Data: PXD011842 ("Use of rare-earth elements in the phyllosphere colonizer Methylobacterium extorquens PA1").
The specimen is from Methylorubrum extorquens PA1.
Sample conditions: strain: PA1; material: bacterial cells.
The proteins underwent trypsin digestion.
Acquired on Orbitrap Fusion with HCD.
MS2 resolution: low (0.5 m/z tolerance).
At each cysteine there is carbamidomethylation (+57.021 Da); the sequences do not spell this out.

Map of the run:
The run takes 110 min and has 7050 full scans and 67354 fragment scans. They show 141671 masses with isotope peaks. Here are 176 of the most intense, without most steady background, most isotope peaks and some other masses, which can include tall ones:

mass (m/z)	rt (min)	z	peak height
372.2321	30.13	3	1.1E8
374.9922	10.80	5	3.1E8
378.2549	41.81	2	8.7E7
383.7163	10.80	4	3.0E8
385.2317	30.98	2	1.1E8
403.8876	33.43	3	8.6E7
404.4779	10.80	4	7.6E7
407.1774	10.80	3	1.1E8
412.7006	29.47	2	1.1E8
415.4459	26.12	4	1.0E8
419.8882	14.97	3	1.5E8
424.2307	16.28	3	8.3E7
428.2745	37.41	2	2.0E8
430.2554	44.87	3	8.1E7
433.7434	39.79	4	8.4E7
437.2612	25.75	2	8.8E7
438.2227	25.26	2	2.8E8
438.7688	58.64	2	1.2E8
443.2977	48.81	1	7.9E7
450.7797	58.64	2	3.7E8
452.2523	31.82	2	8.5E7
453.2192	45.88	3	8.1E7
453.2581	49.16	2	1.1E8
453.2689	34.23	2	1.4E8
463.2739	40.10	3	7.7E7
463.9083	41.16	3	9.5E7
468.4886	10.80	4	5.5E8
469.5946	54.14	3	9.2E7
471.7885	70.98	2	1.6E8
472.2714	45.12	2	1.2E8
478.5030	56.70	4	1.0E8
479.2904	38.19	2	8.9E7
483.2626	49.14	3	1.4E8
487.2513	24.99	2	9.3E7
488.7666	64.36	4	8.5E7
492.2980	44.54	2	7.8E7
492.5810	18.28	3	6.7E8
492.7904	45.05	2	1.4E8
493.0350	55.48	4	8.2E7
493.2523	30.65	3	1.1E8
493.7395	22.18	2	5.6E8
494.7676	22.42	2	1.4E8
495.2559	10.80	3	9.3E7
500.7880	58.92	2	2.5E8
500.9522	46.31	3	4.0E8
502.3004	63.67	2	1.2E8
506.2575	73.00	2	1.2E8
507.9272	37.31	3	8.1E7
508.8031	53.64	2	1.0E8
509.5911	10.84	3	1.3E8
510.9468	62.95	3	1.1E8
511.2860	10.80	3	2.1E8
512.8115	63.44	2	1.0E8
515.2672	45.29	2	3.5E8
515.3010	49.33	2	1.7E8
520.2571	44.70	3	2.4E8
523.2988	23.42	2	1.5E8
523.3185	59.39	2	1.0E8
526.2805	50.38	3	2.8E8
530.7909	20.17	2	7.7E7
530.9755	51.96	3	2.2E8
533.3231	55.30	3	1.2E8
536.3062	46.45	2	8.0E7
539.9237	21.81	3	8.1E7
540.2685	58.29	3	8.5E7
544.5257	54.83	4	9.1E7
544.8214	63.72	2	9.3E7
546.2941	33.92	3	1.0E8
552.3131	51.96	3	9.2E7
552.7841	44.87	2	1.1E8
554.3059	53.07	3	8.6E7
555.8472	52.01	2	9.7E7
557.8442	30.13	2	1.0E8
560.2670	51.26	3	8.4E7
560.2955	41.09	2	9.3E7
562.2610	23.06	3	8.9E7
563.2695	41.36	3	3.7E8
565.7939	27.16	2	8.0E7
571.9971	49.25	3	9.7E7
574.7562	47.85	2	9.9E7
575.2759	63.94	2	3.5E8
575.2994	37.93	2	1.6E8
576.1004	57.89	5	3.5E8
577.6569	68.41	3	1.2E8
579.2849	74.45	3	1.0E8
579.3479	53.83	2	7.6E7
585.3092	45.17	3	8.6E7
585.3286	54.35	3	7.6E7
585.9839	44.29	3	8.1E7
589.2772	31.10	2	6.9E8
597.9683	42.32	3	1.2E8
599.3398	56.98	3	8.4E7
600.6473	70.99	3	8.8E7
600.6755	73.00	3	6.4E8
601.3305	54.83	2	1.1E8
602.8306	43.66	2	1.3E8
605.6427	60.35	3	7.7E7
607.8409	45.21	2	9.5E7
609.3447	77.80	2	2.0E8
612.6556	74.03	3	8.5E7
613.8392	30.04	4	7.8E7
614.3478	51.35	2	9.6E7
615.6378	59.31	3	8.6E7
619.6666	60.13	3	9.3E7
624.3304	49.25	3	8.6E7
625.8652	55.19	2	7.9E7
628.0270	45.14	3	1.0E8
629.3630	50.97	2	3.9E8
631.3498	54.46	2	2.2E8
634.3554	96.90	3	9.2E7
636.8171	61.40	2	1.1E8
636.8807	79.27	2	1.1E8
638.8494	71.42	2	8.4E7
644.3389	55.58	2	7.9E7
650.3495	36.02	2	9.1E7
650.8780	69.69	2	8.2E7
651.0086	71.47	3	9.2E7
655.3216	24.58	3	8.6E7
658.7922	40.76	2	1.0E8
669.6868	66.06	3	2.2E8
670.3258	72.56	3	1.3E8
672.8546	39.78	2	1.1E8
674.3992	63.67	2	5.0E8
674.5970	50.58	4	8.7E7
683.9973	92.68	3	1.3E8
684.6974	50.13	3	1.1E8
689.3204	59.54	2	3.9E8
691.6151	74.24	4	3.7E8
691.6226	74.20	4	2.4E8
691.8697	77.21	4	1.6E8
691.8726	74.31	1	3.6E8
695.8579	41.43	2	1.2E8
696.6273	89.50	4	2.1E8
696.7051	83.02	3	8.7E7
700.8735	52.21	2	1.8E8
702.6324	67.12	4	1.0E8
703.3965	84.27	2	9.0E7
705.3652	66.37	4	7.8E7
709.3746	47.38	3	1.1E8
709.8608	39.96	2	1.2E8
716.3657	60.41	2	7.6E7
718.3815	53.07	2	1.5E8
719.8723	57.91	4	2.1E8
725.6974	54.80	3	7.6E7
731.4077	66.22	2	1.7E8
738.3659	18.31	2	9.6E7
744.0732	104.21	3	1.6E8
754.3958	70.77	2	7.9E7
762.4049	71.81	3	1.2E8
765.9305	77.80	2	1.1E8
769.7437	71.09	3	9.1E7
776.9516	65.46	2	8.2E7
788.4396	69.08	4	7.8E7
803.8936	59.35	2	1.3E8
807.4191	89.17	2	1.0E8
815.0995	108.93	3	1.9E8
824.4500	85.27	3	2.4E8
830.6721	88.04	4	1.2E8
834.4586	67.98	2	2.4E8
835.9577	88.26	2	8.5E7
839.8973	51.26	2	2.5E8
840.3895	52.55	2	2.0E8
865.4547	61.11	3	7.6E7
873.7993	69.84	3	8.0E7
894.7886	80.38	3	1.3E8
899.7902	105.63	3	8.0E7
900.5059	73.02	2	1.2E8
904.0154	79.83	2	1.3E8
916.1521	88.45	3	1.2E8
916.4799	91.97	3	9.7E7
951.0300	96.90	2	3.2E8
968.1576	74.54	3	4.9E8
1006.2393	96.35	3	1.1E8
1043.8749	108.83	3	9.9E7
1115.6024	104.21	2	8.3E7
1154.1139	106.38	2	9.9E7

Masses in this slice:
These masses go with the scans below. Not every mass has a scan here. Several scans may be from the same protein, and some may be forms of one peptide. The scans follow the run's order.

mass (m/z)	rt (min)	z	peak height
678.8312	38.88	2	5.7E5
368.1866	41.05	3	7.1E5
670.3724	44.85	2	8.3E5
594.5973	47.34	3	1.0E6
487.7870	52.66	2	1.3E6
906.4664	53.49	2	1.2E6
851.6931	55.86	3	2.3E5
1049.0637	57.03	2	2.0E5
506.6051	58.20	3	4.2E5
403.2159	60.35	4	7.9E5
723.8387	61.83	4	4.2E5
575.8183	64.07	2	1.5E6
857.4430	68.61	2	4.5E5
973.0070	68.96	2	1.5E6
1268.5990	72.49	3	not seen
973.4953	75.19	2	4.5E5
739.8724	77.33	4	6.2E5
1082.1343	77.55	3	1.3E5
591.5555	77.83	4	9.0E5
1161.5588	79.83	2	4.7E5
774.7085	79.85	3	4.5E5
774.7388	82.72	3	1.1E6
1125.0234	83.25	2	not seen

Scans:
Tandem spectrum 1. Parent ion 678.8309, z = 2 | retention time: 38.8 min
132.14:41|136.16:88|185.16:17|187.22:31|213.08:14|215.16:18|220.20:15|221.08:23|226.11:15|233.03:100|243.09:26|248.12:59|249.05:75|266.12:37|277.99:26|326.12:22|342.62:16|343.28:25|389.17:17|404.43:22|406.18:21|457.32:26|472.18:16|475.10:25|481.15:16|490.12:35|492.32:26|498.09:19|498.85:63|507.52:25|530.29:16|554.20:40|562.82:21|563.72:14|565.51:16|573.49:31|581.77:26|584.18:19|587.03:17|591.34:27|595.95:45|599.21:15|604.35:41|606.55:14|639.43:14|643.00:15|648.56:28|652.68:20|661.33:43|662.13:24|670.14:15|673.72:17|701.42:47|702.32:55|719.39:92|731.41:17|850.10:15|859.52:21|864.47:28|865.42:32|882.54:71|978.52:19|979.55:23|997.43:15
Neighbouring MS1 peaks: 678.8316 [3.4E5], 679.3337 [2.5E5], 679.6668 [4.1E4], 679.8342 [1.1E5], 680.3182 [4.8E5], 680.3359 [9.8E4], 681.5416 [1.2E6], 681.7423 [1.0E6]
Annotation: y1 (132.14) | Imm-Y (136.16) | y2-18 (215.16) | y2 (233.03) | b2-18 (248.12) | b2-17 (249.05) | b2 (266.12) | y3-18 (343.28) | y4-18 (457.32) | y4 or b4-17 (475.10) | b4 (492.32) | b9^2 (498.85) | b5 (591.34) | prec-18^2 (670.14) | b7-18 (701.42) | b7 (719.39) | b8-18 (864.47) | y8 (865.42) | b8 (882.54) | b9-18 (978.52) | b9-17 (979.55)
Best candidate: QHPEVGAYNQTI
Confidence in the match: confident, 99%

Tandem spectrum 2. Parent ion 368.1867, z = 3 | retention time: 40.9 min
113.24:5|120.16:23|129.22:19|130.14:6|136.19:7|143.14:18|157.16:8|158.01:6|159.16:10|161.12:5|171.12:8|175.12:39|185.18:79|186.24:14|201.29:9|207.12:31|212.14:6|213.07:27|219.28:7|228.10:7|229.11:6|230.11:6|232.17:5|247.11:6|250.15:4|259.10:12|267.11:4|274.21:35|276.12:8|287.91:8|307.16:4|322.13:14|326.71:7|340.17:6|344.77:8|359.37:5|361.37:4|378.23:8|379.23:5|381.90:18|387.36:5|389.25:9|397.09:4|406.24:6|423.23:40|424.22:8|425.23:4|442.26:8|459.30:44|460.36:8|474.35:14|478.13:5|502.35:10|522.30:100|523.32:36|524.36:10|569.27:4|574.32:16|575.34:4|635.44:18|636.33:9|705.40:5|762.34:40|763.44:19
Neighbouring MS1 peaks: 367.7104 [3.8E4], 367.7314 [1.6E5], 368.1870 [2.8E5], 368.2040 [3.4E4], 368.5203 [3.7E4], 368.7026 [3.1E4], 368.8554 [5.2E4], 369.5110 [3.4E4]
Annotation: Imm-F (120.16) | a2 (143.14) | y1-18 (157.16) | b2 (171.12) | y1 (175.12) | b3 (228.10) | y4^2 (287.91) | y2 (322.13) | y6^2 (381.90) | y3-17 (442.26) | y3 (459.30) | y3+i (460.36) | y4 (574.32) | y4+i (575.34) | y5 (705.40) | y6 (762.34) | y6+i (763.44)
Best candidate: LGGIGMDHFR
Confidence in the match: confident, 99%

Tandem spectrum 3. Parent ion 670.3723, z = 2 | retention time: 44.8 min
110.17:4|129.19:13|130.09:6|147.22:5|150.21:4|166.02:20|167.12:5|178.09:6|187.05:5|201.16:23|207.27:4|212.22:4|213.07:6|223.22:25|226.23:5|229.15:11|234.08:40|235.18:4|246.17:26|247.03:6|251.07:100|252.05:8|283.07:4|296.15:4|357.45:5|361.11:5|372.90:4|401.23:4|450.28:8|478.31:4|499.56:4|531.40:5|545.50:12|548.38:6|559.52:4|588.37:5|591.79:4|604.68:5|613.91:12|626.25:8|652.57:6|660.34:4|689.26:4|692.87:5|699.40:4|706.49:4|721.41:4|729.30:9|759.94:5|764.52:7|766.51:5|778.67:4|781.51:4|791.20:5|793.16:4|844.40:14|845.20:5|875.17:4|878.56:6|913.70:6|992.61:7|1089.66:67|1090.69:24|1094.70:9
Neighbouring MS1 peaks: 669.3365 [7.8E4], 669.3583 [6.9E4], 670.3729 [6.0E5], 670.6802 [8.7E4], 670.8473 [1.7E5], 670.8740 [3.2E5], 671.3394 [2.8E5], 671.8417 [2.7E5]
Annotation: Imm-H (110.17) | y1-18 (129.19) | y1 (147.22) | a2 (223.22) | y2-17 (229.15) | y2 (246.17) | b2 (251.07) | y10^2 (545.50) | y5 (559.52) | y11^2 (613.91) | y6 (706.49) | b7-17 (764.52) | b7 (781.51) | y8 (878.56) | y9 (992.61) | y10 (1089.66) | y10+i (1090.69) | b10 (1094.70)
Best candidate: LHPNATFVVDVK
Confidence in the match: confident, 99%

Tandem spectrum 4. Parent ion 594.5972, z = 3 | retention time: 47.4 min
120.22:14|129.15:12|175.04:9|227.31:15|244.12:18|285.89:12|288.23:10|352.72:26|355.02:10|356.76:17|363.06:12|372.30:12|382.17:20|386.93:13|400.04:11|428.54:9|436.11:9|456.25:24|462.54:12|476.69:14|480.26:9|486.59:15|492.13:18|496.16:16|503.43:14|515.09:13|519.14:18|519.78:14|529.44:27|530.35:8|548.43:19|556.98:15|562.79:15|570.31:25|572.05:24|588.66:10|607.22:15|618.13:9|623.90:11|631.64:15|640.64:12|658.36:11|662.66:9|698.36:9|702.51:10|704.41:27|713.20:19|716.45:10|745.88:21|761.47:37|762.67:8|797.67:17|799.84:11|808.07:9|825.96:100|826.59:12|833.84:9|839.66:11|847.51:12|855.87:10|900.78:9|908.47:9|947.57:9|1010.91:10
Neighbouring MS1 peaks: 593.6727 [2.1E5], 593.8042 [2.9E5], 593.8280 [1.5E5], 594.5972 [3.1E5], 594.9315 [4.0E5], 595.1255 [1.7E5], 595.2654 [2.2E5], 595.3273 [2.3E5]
Annotation: Imm-F (120.22) | y1 (175.04) | y3 (363.06) | y4 (492.13) | y5 (607.22) | y6 (704.41) | y7 (761.47) | y7+i (762.67) | y14^2 (797.67) | y15^2 (825.96) | y8 (908.47)
Best candidate: MGAERPMTFGPDEMGR
Confidence in the match: confident, 99%

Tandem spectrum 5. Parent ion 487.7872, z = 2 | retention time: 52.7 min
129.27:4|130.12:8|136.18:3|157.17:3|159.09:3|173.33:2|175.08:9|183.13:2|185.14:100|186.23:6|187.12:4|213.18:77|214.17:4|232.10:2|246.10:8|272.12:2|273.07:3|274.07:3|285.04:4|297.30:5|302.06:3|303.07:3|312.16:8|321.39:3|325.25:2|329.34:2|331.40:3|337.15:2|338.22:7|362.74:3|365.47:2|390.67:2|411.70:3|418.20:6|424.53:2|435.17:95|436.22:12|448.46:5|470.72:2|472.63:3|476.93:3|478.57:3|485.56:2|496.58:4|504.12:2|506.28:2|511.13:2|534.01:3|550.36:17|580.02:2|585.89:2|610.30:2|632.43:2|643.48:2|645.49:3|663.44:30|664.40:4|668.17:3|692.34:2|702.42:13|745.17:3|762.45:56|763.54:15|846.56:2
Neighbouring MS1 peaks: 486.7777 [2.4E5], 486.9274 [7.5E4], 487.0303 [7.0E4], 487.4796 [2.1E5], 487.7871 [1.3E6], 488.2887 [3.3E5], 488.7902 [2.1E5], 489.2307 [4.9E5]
Annotation: Imm-Y (136.18) | y1-18 (157.17) | y1 (175.08) | a2 (185.14) | b2 (213.18) | b3 (312.16) | y2 (338.22) | y3-17 (418.20) | y3 (435.17) | y3+i (436.22) | y4 (550.36) | y5 (663.44) | y5+i (664.40) | y6 (762.45) | y6+i (763.54)
Best candidate: VIVIDPYR
Confidence in the match: confident, 99%

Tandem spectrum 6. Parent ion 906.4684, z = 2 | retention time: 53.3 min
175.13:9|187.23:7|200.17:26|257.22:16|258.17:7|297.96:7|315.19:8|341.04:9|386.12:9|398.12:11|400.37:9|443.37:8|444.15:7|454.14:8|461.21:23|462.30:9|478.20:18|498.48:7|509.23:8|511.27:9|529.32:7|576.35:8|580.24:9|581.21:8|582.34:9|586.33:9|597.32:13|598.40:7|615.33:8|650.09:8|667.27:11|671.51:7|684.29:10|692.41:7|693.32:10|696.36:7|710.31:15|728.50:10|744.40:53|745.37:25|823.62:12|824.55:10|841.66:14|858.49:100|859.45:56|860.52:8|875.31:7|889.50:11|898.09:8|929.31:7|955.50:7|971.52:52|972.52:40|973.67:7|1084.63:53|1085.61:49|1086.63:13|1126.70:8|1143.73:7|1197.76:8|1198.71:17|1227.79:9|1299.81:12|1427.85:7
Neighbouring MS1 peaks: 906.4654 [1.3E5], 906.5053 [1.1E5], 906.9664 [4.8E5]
Annotation: y1 (175.13) | b2 (200.17) | b3 (257.22) | b4 (386.12) | y4-18 (443.37) | y4 (461.21) | y4+i (462.30) | y5 (576.35) | b6-18 (597.32) | b6 (615.33) | y12^2 (650.09) | b7-18 (710.31) | b7 (728.50) | y7 (744.40) | y7+i (745.37) | y8 (858.49) | y8+i (859.45) | y9 (971.52) | y9+i (972.52) | y10 (1084.63) | y11 (1197.76)
Best candidate: AQGEQTILINPADAQSR
Confidence in the match: confident, 99%

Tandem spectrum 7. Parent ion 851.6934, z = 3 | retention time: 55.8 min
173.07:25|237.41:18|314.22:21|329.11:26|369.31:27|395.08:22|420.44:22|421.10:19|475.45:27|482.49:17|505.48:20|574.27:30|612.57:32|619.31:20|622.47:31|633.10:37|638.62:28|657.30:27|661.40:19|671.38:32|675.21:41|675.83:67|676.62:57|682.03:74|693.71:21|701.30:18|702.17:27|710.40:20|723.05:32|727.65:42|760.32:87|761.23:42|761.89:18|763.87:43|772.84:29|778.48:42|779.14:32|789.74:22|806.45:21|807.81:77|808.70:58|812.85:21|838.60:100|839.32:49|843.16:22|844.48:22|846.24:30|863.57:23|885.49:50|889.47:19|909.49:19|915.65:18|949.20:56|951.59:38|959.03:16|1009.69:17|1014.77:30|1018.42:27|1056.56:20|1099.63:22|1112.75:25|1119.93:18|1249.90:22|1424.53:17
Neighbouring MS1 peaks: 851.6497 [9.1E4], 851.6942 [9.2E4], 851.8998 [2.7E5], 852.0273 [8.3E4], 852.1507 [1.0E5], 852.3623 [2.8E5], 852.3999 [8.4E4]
Annotation: y4 (475.45) | y5 (574.27) | y6 (675.21) | b13-18^2 (727.65) | y7 (838.60) | y8 (951.59)
Best candidate: LGACPHDCPDTCSMIYTVENGR
Confidence in the match: fairly confident, 90%

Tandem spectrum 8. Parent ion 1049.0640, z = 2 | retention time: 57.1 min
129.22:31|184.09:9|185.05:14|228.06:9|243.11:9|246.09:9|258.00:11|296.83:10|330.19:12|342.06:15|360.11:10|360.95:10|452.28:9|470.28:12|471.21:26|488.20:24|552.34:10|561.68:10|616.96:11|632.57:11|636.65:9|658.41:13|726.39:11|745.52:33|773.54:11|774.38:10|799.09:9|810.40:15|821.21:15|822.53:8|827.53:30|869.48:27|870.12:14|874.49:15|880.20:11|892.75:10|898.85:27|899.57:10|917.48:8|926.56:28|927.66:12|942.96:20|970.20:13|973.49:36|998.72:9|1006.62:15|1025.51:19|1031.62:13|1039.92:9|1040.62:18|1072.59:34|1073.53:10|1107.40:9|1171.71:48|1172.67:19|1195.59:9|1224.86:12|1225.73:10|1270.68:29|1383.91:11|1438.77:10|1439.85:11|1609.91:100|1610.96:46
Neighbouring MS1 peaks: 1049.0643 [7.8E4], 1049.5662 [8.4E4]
Annotation: b3-18 (228.06) | b3 or y2 (246.09) | b4 (360.11) | b5-18 (470.28) | b5-17 (471.21) | b5 (488.20) | y6 (658.41) | y7 (745.52) | b8-17 (810.40) | b8 (827.53) | y16^2 (869.48) | y8 (874.49) | b9 (926.56) | b9+i (927.66) | y18^2 (970.20) | y9 (973.49) | b10 (1025.51) | prec-18^2 (1039.92) | y10 (1072.59) | y10+i (1073.53) | y11 (1171.71) | y11+i (1172.67) | y12 (1270.68) | y13 (1383.91) | b14 (1439.85) | y15 (1609.91) | y15+i (1610.96)
Best candidate: ASSNKPELVVVVESPVSEAR
Confidence in the match: confident, 99%

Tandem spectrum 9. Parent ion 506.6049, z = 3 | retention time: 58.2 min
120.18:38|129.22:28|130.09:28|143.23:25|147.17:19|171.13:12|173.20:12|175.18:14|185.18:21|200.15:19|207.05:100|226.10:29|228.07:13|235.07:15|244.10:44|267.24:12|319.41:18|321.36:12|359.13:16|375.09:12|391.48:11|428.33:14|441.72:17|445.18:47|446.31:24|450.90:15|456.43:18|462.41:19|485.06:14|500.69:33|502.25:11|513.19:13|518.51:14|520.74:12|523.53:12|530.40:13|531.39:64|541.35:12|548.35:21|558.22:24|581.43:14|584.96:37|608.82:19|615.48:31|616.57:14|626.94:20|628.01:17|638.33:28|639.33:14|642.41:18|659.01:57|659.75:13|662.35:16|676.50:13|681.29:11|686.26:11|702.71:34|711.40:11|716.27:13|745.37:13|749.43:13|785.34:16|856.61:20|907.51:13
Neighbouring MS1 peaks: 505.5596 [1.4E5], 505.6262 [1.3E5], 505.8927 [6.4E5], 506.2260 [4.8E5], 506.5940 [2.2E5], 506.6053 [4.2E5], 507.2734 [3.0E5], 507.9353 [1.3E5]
Annotation: Imm-F (120.18) | y1-17 (130.09) | y1 (147.17) | a2 (207.05) | b2 (235.07) | y2 (244.10) | prec-18^3 (500.69) | y5 (541.35) | y11^2 (584.96) | y6 (638.33) | y6+i (639.33) | y12^2 (642.41) | b6 (662.35) | b13^2 (686.26) | y7 (785.34) | y8 (856.61)
Best candidate: SFDPSKAFPTPVPK
Confidence in the match: confident, 99%

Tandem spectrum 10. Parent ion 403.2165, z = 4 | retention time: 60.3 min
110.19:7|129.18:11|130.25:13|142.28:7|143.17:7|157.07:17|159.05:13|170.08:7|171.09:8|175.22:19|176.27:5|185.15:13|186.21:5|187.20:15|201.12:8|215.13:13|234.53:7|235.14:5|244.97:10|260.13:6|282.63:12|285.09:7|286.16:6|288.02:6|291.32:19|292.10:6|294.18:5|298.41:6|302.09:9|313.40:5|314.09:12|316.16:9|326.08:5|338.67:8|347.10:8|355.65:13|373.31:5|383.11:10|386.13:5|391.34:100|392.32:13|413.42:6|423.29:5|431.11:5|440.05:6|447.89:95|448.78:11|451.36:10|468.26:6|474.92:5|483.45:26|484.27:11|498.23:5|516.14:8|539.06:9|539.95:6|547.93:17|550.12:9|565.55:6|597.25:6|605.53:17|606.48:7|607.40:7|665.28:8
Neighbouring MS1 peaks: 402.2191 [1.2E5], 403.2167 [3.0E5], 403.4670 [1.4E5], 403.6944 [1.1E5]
Annotation: Imm-H (110.19) | Imm-W (159.05) | y1 (175.22) | a2 (187.20) | b2 (215.13) | y4^2 (291.32) | a3 (373.31) | y6^2 (391.34) | y7^2 (447.89) | y3 (468.26) | y8^2 (483.45) | b4-18 (498.23) | b4 (516.14) | y9^2 (547.93) | y10^2 (605.53)
Best candidate: ITWDEALAEIHRR
Confidence in the match: confident, 99%

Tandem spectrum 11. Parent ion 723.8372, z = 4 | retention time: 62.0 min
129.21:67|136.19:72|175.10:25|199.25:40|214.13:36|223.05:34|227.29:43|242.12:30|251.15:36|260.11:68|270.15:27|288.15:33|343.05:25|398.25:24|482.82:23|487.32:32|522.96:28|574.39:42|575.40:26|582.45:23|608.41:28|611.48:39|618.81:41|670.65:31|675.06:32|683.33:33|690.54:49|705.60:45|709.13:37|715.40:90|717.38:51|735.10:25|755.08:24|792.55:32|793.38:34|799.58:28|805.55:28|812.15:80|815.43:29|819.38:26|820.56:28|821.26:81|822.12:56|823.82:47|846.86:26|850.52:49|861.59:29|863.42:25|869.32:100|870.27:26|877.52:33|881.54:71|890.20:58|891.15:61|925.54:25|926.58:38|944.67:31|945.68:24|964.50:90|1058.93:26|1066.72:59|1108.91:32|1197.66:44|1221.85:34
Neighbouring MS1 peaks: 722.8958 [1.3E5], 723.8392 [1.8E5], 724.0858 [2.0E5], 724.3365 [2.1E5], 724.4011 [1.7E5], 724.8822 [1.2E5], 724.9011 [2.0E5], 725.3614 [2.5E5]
Annotation: Imm-Y (136.19) | y1 (175.10) | a2 (260.11) | b2-18 (270.15) | b2 (288.15) | y6 (690.54) | b20^3 (735.10) | y20^3 (755.08) | y22^3 (821.26) | y24^3 (869.32) | y19^2 (1066.72)
Best candidate: TWGSPTMSPHCADEVKYGVVDAVTER
Confidence in the match: fairly confident, 90%

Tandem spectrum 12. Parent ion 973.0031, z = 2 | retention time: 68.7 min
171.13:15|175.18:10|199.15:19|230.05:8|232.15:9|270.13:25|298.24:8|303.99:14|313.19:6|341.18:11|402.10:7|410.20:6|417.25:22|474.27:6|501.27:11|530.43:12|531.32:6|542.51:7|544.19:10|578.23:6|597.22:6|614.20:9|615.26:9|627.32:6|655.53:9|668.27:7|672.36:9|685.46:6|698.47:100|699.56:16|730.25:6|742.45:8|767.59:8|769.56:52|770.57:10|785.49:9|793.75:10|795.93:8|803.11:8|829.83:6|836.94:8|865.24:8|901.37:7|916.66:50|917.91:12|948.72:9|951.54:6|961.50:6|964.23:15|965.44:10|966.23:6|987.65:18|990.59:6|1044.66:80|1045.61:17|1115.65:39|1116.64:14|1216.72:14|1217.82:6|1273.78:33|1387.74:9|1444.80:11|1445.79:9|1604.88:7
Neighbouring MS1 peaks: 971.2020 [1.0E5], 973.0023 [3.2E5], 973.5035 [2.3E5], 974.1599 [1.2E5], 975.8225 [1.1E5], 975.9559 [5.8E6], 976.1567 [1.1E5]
Annotation: a2 (171.13) | y1 (175.18) | b2 (199.15) | b3 (270.13) | a4 (313.19) | b4 (341.18) | y3 (417.25) | b5 (501.27) | y4 (530.43) | y4+i (531.32) | b7 (672.36) | y14-18^2 (685.46) | y6 (698.47) | y6+i (699.56) | y7 (769.56) | y7+i (770.57) | y16^2 (803.11) | b10 (901.37) | y8 (916.66) | prec-18^2 (964.23) | y9 (987.65) | y10 (1044.66) | y10+i (1045.61) | y11 (1115.65) | y11+i (1116.64) | y12 (1216.72) | y12+i (1217.82) | y13 (1273.78) | y14 (1387.74) | y15 (1444.80) | y15+i (1445.79) | y16 (1604.88)
Best candidate: VVAACGNGTAGAFAPALLER
Confidence in the match: confident, 99%

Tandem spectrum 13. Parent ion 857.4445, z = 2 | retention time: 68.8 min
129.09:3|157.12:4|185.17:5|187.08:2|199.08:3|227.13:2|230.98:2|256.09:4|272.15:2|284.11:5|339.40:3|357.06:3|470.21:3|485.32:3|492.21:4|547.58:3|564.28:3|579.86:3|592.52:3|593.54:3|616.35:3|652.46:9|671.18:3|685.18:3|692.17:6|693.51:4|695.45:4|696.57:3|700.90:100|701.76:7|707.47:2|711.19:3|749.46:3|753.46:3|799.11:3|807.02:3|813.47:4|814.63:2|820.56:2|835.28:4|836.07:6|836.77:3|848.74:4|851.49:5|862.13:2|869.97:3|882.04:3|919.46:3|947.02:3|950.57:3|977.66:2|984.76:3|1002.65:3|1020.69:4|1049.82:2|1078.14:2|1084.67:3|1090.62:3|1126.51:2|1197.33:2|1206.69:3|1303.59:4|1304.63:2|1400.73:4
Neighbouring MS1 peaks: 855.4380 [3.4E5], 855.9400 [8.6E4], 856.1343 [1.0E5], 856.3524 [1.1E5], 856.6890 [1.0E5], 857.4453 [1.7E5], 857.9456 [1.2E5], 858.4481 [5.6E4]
Annotation: b2 (185.17) | y4 (564.28) | y12^2 (652.46) | y13^2 (700.90) | y6 (749.46) | y7 (820.56) | y8 (919.46) | y9-18 (1002.65) | y9 (1020.69) | y11 (1206.69) | y12 (1303.59) | y12+i (1304.63) | y13 (1400.73)
Best candidate: AIEPPGETVANAELFR
Confidence in the match: confident, 99%

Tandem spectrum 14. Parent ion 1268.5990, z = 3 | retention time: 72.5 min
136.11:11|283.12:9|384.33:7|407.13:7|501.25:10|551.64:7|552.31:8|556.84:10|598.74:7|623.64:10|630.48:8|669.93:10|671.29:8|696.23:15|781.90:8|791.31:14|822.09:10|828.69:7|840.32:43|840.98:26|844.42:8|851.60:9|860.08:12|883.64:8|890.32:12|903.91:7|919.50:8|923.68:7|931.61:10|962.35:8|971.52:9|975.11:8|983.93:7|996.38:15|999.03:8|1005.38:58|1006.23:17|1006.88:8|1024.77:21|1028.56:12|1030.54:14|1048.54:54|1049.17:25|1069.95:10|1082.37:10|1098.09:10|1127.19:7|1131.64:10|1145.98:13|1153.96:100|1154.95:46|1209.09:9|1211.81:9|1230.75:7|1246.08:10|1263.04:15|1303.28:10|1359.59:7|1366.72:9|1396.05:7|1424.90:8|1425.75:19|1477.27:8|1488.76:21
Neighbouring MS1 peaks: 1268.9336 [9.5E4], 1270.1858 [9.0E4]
Annotation: Imm-Y (136.11) | b4 (552.31) | y10^2 (556.84) | y6 (671.29) | y15^2 (840.32) | b17^2 (931.61) | y17^2 (971.52) | y19^2 (1048.54) | y21^2 (1153.96) | y24^2 (1303.28) | y26^2 (1396.05) | y27^2 (1424.90) | y28^2 (1488.76)
Best candidate: QMYEQFQGGEALDPLPGYVPANERPETNPAQAER via the M+1 peak
Confidence in the match: doubtful, 35%

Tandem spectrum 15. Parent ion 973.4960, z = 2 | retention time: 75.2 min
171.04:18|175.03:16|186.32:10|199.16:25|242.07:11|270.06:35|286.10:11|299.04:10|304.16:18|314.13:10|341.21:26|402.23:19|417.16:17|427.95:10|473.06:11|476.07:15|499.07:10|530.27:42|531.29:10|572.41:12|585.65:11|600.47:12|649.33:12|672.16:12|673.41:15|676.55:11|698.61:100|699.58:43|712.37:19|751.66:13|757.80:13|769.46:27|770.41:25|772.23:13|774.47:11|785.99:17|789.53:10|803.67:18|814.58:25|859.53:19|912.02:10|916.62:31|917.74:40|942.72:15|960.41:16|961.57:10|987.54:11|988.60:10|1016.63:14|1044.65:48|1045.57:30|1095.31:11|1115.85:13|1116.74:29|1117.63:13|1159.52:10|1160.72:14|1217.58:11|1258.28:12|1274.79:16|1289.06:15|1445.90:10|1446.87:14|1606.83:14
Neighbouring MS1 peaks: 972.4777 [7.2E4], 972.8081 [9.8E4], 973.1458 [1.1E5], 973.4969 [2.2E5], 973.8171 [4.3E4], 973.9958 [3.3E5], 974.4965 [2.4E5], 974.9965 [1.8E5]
Annotation: nothing assigned
Best candidate: unidentified

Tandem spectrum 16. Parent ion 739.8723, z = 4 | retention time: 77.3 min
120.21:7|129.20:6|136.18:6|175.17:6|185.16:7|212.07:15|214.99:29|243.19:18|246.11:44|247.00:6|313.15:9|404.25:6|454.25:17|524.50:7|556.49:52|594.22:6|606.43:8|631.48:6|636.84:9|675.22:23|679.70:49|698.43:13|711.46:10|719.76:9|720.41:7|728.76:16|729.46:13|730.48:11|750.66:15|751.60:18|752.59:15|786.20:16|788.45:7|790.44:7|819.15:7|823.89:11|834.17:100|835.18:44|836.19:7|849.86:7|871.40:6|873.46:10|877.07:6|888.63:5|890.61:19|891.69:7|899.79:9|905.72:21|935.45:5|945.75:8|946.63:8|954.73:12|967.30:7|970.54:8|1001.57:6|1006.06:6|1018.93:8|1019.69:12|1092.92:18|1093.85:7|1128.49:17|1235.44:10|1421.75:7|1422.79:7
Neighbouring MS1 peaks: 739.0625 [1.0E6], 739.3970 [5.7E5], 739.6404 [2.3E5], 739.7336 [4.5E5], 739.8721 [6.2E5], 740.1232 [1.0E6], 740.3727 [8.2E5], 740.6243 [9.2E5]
Annotation: Imm-F (120.21) | Imm-Y (136.18) | y1 (175.17) | b2 (243.19) | y2 (246.11) | b4 (454.25) | y14^3 (556.49) | y15^3 (594.22) | y10^2 (606.43) | y16^3 (636.84) | y17^3 (679.70) | y12^2 (719.76) | y18^3 (728.76) | y14^2 (834.17) | b15^2 or y22^3 (873.46) | y15^2 (890.61) | y23^3 (905.72) | y16^2 (954.73) | y17^2 (1018.93) | y18^2 (1092.92) | y19^2 (1128.49) | y12-17 (1421.75)
Best candidate: LEPNTFAFEQLPMVKPTGFREYDAR
Confidence in the match: confident, 99%

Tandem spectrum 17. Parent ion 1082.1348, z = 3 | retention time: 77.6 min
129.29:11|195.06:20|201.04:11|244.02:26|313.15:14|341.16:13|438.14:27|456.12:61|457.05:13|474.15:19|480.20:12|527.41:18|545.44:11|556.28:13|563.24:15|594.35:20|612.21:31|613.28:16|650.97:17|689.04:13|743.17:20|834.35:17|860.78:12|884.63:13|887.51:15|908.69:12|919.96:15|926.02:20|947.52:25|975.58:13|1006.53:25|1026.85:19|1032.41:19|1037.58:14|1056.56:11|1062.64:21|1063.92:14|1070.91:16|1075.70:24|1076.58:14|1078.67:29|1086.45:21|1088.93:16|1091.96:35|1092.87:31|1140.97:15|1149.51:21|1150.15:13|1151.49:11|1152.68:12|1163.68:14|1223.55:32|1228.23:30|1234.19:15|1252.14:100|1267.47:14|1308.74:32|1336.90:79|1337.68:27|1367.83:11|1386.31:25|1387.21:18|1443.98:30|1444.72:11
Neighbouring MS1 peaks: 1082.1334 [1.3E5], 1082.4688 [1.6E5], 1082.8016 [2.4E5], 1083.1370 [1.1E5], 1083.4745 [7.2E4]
Annotation: b4-18 (341.16) | b5-18 (456.12) | b5-18+i (457.05) | b5 (474.15) | y4 (480.20) | b7-18 (612.21) | b7-18+i (613.28) | y7-17 (834.35) | y8 (908.69) | y16^2 (919.96) | b10 (947.52) | y9 (1037.58) | b11 (1062.64) | y19^2 (1063.92) | y20^2 (1091.96) | y21^2 (1149.51) | y10 (1152.68) | y11 (1267.47) | y25^2 (1336.90) | y26^2 (1386.31) | y27^2 (1443.98)
Best candidate: ETGADVGLGFDGDGDRCGVVDDEGEEIFADK
Confidence in the match: fairly confident, 90%

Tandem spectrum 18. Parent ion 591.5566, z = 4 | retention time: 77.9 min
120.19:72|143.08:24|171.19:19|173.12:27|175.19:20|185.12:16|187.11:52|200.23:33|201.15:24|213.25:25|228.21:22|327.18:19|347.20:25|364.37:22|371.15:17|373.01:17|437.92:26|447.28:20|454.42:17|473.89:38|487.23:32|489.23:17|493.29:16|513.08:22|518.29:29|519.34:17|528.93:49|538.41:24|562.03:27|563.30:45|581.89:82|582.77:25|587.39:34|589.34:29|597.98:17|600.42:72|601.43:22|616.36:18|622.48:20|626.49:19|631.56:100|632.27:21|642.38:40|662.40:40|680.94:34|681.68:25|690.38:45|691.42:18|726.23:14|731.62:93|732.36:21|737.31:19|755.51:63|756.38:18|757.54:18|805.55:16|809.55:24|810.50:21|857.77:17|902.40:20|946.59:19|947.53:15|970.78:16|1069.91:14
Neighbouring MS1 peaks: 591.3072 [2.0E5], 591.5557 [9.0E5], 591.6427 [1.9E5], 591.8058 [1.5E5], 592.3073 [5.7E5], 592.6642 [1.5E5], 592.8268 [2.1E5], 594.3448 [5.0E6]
Annotation: Imm-F (120.19) | a2 (143.08) | b2 (171.19) | y1 (175.19) | y2-18 (228.21) | y3 (347.20) | y8^2 (473.89) | y9^2 (538.41) | y5 (563.30) | y10^2 (581.89) | prec-18^4 (587.39) | y11-18^2 (622.48) | y11^2 (631.56) | b6 (642.38) | y6 (662.40) | y12^2 (680.94) | y13^2 (731.62) | b7 (755.51) | b7+i (756.38) | y7 (809.55) | b8 (902.40) | y8 (946.59) | y8+i (947.53)
Best candidate: GLAREDLFTVVSEHFVTDTAR
Confidence in the match: confident, 99%

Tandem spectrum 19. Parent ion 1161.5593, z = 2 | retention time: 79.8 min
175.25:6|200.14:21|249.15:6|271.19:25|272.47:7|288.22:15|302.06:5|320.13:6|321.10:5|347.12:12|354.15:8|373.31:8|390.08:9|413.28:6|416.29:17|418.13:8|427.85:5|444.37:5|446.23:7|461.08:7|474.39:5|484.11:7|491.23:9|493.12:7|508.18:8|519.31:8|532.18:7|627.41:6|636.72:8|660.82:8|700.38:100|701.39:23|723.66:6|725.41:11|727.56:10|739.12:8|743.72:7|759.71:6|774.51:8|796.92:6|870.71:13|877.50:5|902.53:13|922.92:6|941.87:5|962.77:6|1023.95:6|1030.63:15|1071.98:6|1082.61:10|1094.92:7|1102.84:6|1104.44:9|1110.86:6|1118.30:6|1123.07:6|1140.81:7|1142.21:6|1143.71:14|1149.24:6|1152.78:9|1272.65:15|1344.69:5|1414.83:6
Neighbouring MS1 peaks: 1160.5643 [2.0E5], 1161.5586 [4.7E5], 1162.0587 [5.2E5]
Annotation: y1 (175.25) | b2 (200.14) | b3 (271.19) | y2 (288.22) | b4 (418.13) | a5 (491.23) | b5 (519.31) | y4 (532.18) | y11^2 (636.72) | y6 (700.38) | y6+i (701.39) | y8 (870.71) | y16^2 (902.53) | y9 (1030.63) | y10 (1143.71) | prec-18^2 (1152.78) | y11 (1272.65) | y13 (1414.83)
Best candidate: AQAFTPEYAAEICGIPAEDIR
Confidence in the match: confident, 99%

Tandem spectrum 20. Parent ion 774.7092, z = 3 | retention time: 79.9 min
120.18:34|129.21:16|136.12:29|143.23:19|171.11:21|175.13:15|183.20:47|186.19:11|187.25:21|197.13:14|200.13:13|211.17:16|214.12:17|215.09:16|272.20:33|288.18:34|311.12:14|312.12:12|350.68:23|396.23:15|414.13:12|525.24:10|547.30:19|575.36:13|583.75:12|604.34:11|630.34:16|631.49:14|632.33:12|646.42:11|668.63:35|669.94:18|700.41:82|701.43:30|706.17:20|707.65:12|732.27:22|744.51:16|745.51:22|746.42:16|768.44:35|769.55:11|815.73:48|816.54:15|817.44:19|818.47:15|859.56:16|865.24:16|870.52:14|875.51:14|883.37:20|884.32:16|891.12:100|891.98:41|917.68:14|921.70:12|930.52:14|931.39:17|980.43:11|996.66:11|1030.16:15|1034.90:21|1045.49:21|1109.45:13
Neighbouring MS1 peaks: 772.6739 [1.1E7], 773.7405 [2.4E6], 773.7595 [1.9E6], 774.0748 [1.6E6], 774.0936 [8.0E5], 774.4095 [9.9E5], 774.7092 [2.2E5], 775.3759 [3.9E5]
The same neutral mass as scan 19, at another charge and at about the same time. Recurring here: that scan's b2, y1, y2, y6 and y8.
Annotation: Imm-F (120.18) | Imm-Y (136.12) | y1 (175.13) | b2-17 (183.20) | b2 (200.13) | y2 (288.18) | y6^2 (350.68) | y6 (700.41) | y6+i (701.43) | b7 (745.51) | y8 (870.52)
Best candidate: AQAFTPEYAAEICGIPAEDIR
Confidence in the match: fairly confident, 90%

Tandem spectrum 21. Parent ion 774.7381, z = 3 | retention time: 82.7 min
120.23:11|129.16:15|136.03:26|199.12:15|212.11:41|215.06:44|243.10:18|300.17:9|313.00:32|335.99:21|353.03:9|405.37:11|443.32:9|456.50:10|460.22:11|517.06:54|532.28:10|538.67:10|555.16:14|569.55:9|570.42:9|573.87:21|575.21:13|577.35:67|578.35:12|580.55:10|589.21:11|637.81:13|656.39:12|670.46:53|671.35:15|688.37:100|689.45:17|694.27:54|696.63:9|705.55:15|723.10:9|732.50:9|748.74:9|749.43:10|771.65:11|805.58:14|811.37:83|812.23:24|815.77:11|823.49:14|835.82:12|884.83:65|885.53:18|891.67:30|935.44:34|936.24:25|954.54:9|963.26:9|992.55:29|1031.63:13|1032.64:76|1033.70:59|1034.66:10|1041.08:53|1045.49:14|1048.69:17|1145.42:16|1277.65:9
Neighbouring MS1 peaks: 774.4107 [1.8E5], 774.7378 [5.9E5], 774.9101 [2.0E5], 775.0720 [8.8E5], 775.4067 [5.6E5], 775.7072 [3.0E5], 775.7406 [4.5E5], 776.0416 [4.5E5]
Against scan 16, this peptide measures about 634.27 Da lighter. Recurring here: scan 16's b2. Moved by the same mass, divided by the ion's charge: scan 16's y14^2 to 517.06 (y9^2 here), y19^2 to 811.37 (y14^2 here).
Annotation: Imm-F (120.23) | a2 (215.06) | b2 (243.10) | y9^2 (517.06) | b5 (555.16) | y5 (577.35) | y5+i (578.35) | b10-18^2 (580.55) | b10^2 (589.21) | b12^2 or y18^3 (694.27) | y6 (705.55) | y14^2 (811.37) | y15^2 (884.83) | y8 (935.44) | y18-18^2 or b9-18 (1031.63) | y9 (1032.64) | y9+i (1033.70)
Best candidate: LEPNTFAFEQLPMVKPTGFR
Confidence in the match: fairly confident, 90%

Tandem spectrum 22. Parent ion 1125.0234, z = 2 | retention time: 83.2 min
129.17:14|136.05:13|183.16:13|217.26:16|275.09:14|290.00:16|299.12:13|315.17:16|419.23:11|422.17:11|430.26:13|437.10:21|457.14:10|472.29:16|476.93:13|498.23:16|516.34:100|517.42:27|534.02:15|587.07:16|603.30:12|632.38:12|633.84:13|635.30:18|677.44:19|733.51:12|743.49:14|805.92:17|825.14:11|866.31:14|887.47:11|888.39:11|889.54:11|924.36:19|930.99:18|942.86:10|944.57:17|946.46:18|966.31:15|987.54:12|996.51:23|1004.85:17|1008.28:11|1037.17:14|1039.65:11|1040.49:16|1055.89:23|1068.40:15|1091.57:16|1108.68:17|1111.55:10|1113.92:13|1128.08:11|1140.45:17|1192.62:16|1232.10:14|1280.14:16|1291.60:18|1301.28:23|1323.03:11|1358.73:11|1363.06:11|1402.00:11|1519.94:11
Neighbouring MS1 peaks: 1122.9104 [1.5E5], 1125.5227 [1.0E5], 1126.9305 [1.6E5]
Annotation: Imm-Y (136.05) | b2 (290.00) | y3 or b3-18 (419.23) | b3 (437.10) | y4-18 (498.23) | y4 (516.34) | y4+i (517.42) | b7 (887.47) | y9-17 (987.54) | y10 (1091.57) | b10-18 (1140.45) | y11 (1192.62) | y12 (1291.60)
Best candidate: CEFYSEAAVTSGNFVAPPFR
Confidence in the match: confident, 99%

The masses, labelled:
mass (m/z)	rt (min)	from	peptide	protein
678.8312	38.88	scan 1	QHPEVGAYNQTI	Phosphomannomutase/phosphoglucomutase (A0AAX3WEF5)
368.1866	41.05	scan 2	LGGIGMDHFR	Molybdopterin oxidoreductase (A0A1S1P760)
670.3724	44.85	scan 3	LHPNATFVVDVK	Phosphomannomutase/phosphoglucomutase (A0AAX3WEF5)
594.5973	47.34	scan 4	MGAERPMTFGPDEMGR	Phosphomannomutase/phosphoglucomutase (A0AAX3WEF5)
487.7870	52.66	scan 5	VIVIDPYR	Molybdopterin oxidoreductase (A0A1S1P760)
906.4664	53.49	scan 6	AQGEQTILINPADAQSR	Molybdopterin oxidoreductase (A0A1S1P760)
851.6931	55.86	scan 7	LGACPHDCPDTCSMIYTVENGR	Molybdopterin oxidoreductase (A0A1S1P760)
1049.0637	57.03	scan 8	ASSNKPELVVVVESPVSEAR	Phosphomannomutase/phosphoglucomutase (A0AAX3WEF5)
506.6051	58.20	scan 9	SFDPSKAFPTPVPK	a variant or close relative of Phosphomannomutase/phosphoglucomutase (A0AAX3WEF5)
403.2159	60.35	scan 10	ITWDEALAEIHRR	Molybdopterin oxidoreductase (A0A1S1P760)
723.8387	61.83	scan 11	TWGSPTMSPHCADEVKYGVVDAVTER	Phosphomannomutase/phosphoglucomutase (A0AAX3WEF5)
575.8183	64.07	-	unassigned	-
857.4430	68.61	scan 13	AIEPPGETVANAELFR	a variant or close relative of Molybdopterin oxidoreductase (A0A1S1P760)
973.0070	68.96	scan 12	VVAACGNGTAGAFAPALLER	Phosphomannomutase/phosphoglucomutase (A0AAX3WEF5)
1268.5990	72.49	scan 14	QMYEQFQGGEALDPLPGYVPANERPETNPAQAER via the M+1 peak (only a guess)	Molybdopterin oxidoreductase (A0A1S1P760), if the peptide is right
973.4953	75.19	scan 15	unassigned	-
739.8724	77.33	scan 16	LEPNTFAFEQLPMVKPTGFREYDAR	Phosphomannomutase/phosphoglucomutase (A0AAX3WEF5)
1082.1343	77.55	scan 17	ETGADVGLGFDGDGDRCGVVDDEGEEIFADK	Phosphomannomutase/phosphoglucomutase (A0AAX3WEF5)
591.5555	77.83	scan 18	GLAREDLFTVVSEHFVTDTAR	Molybdopterin oxidoreductase (A0A1S1P760)
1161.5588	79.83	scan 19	AQAFTPEYAAEICGIPAEDIR	Molybdopterin oxidoreductase (A0A1S1P760)
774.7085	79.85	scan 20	AQAFTPEYAAEICGIPAEDIR	Molybdopterin oxidoreductase (A0A1S1P760)
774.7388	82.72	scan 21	LEPNTFAFEQLPMVKPTGFR	Phosphomannomutase/phosphoglucomutase (A0AAX3WEF5)
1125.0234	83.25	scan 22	CEFYSEAAVTSGNFVAPPFR	Molybdopterin oxidoreductase (A0A1S1P760)

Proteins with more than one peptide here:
- Scans 1, 3, 4, 8, 9, 11, 12, 16, 17 and 21: 10 peptides of Phosphomannomutase/phosphoglucomutase (KEC54_23145, A0AAX3WEF5, Methylorubrum extorquens) or of its close relatives.
- Scans 2, 5, 6, 7, 10, 13, 18, 19, 20 and 22: 9 peptides of Molybdopterin oxidoreductase (BK022_12205, A0A1S1P760, Methylorubrum extorquens) or of its close relatives. Scan 14 may belong here too.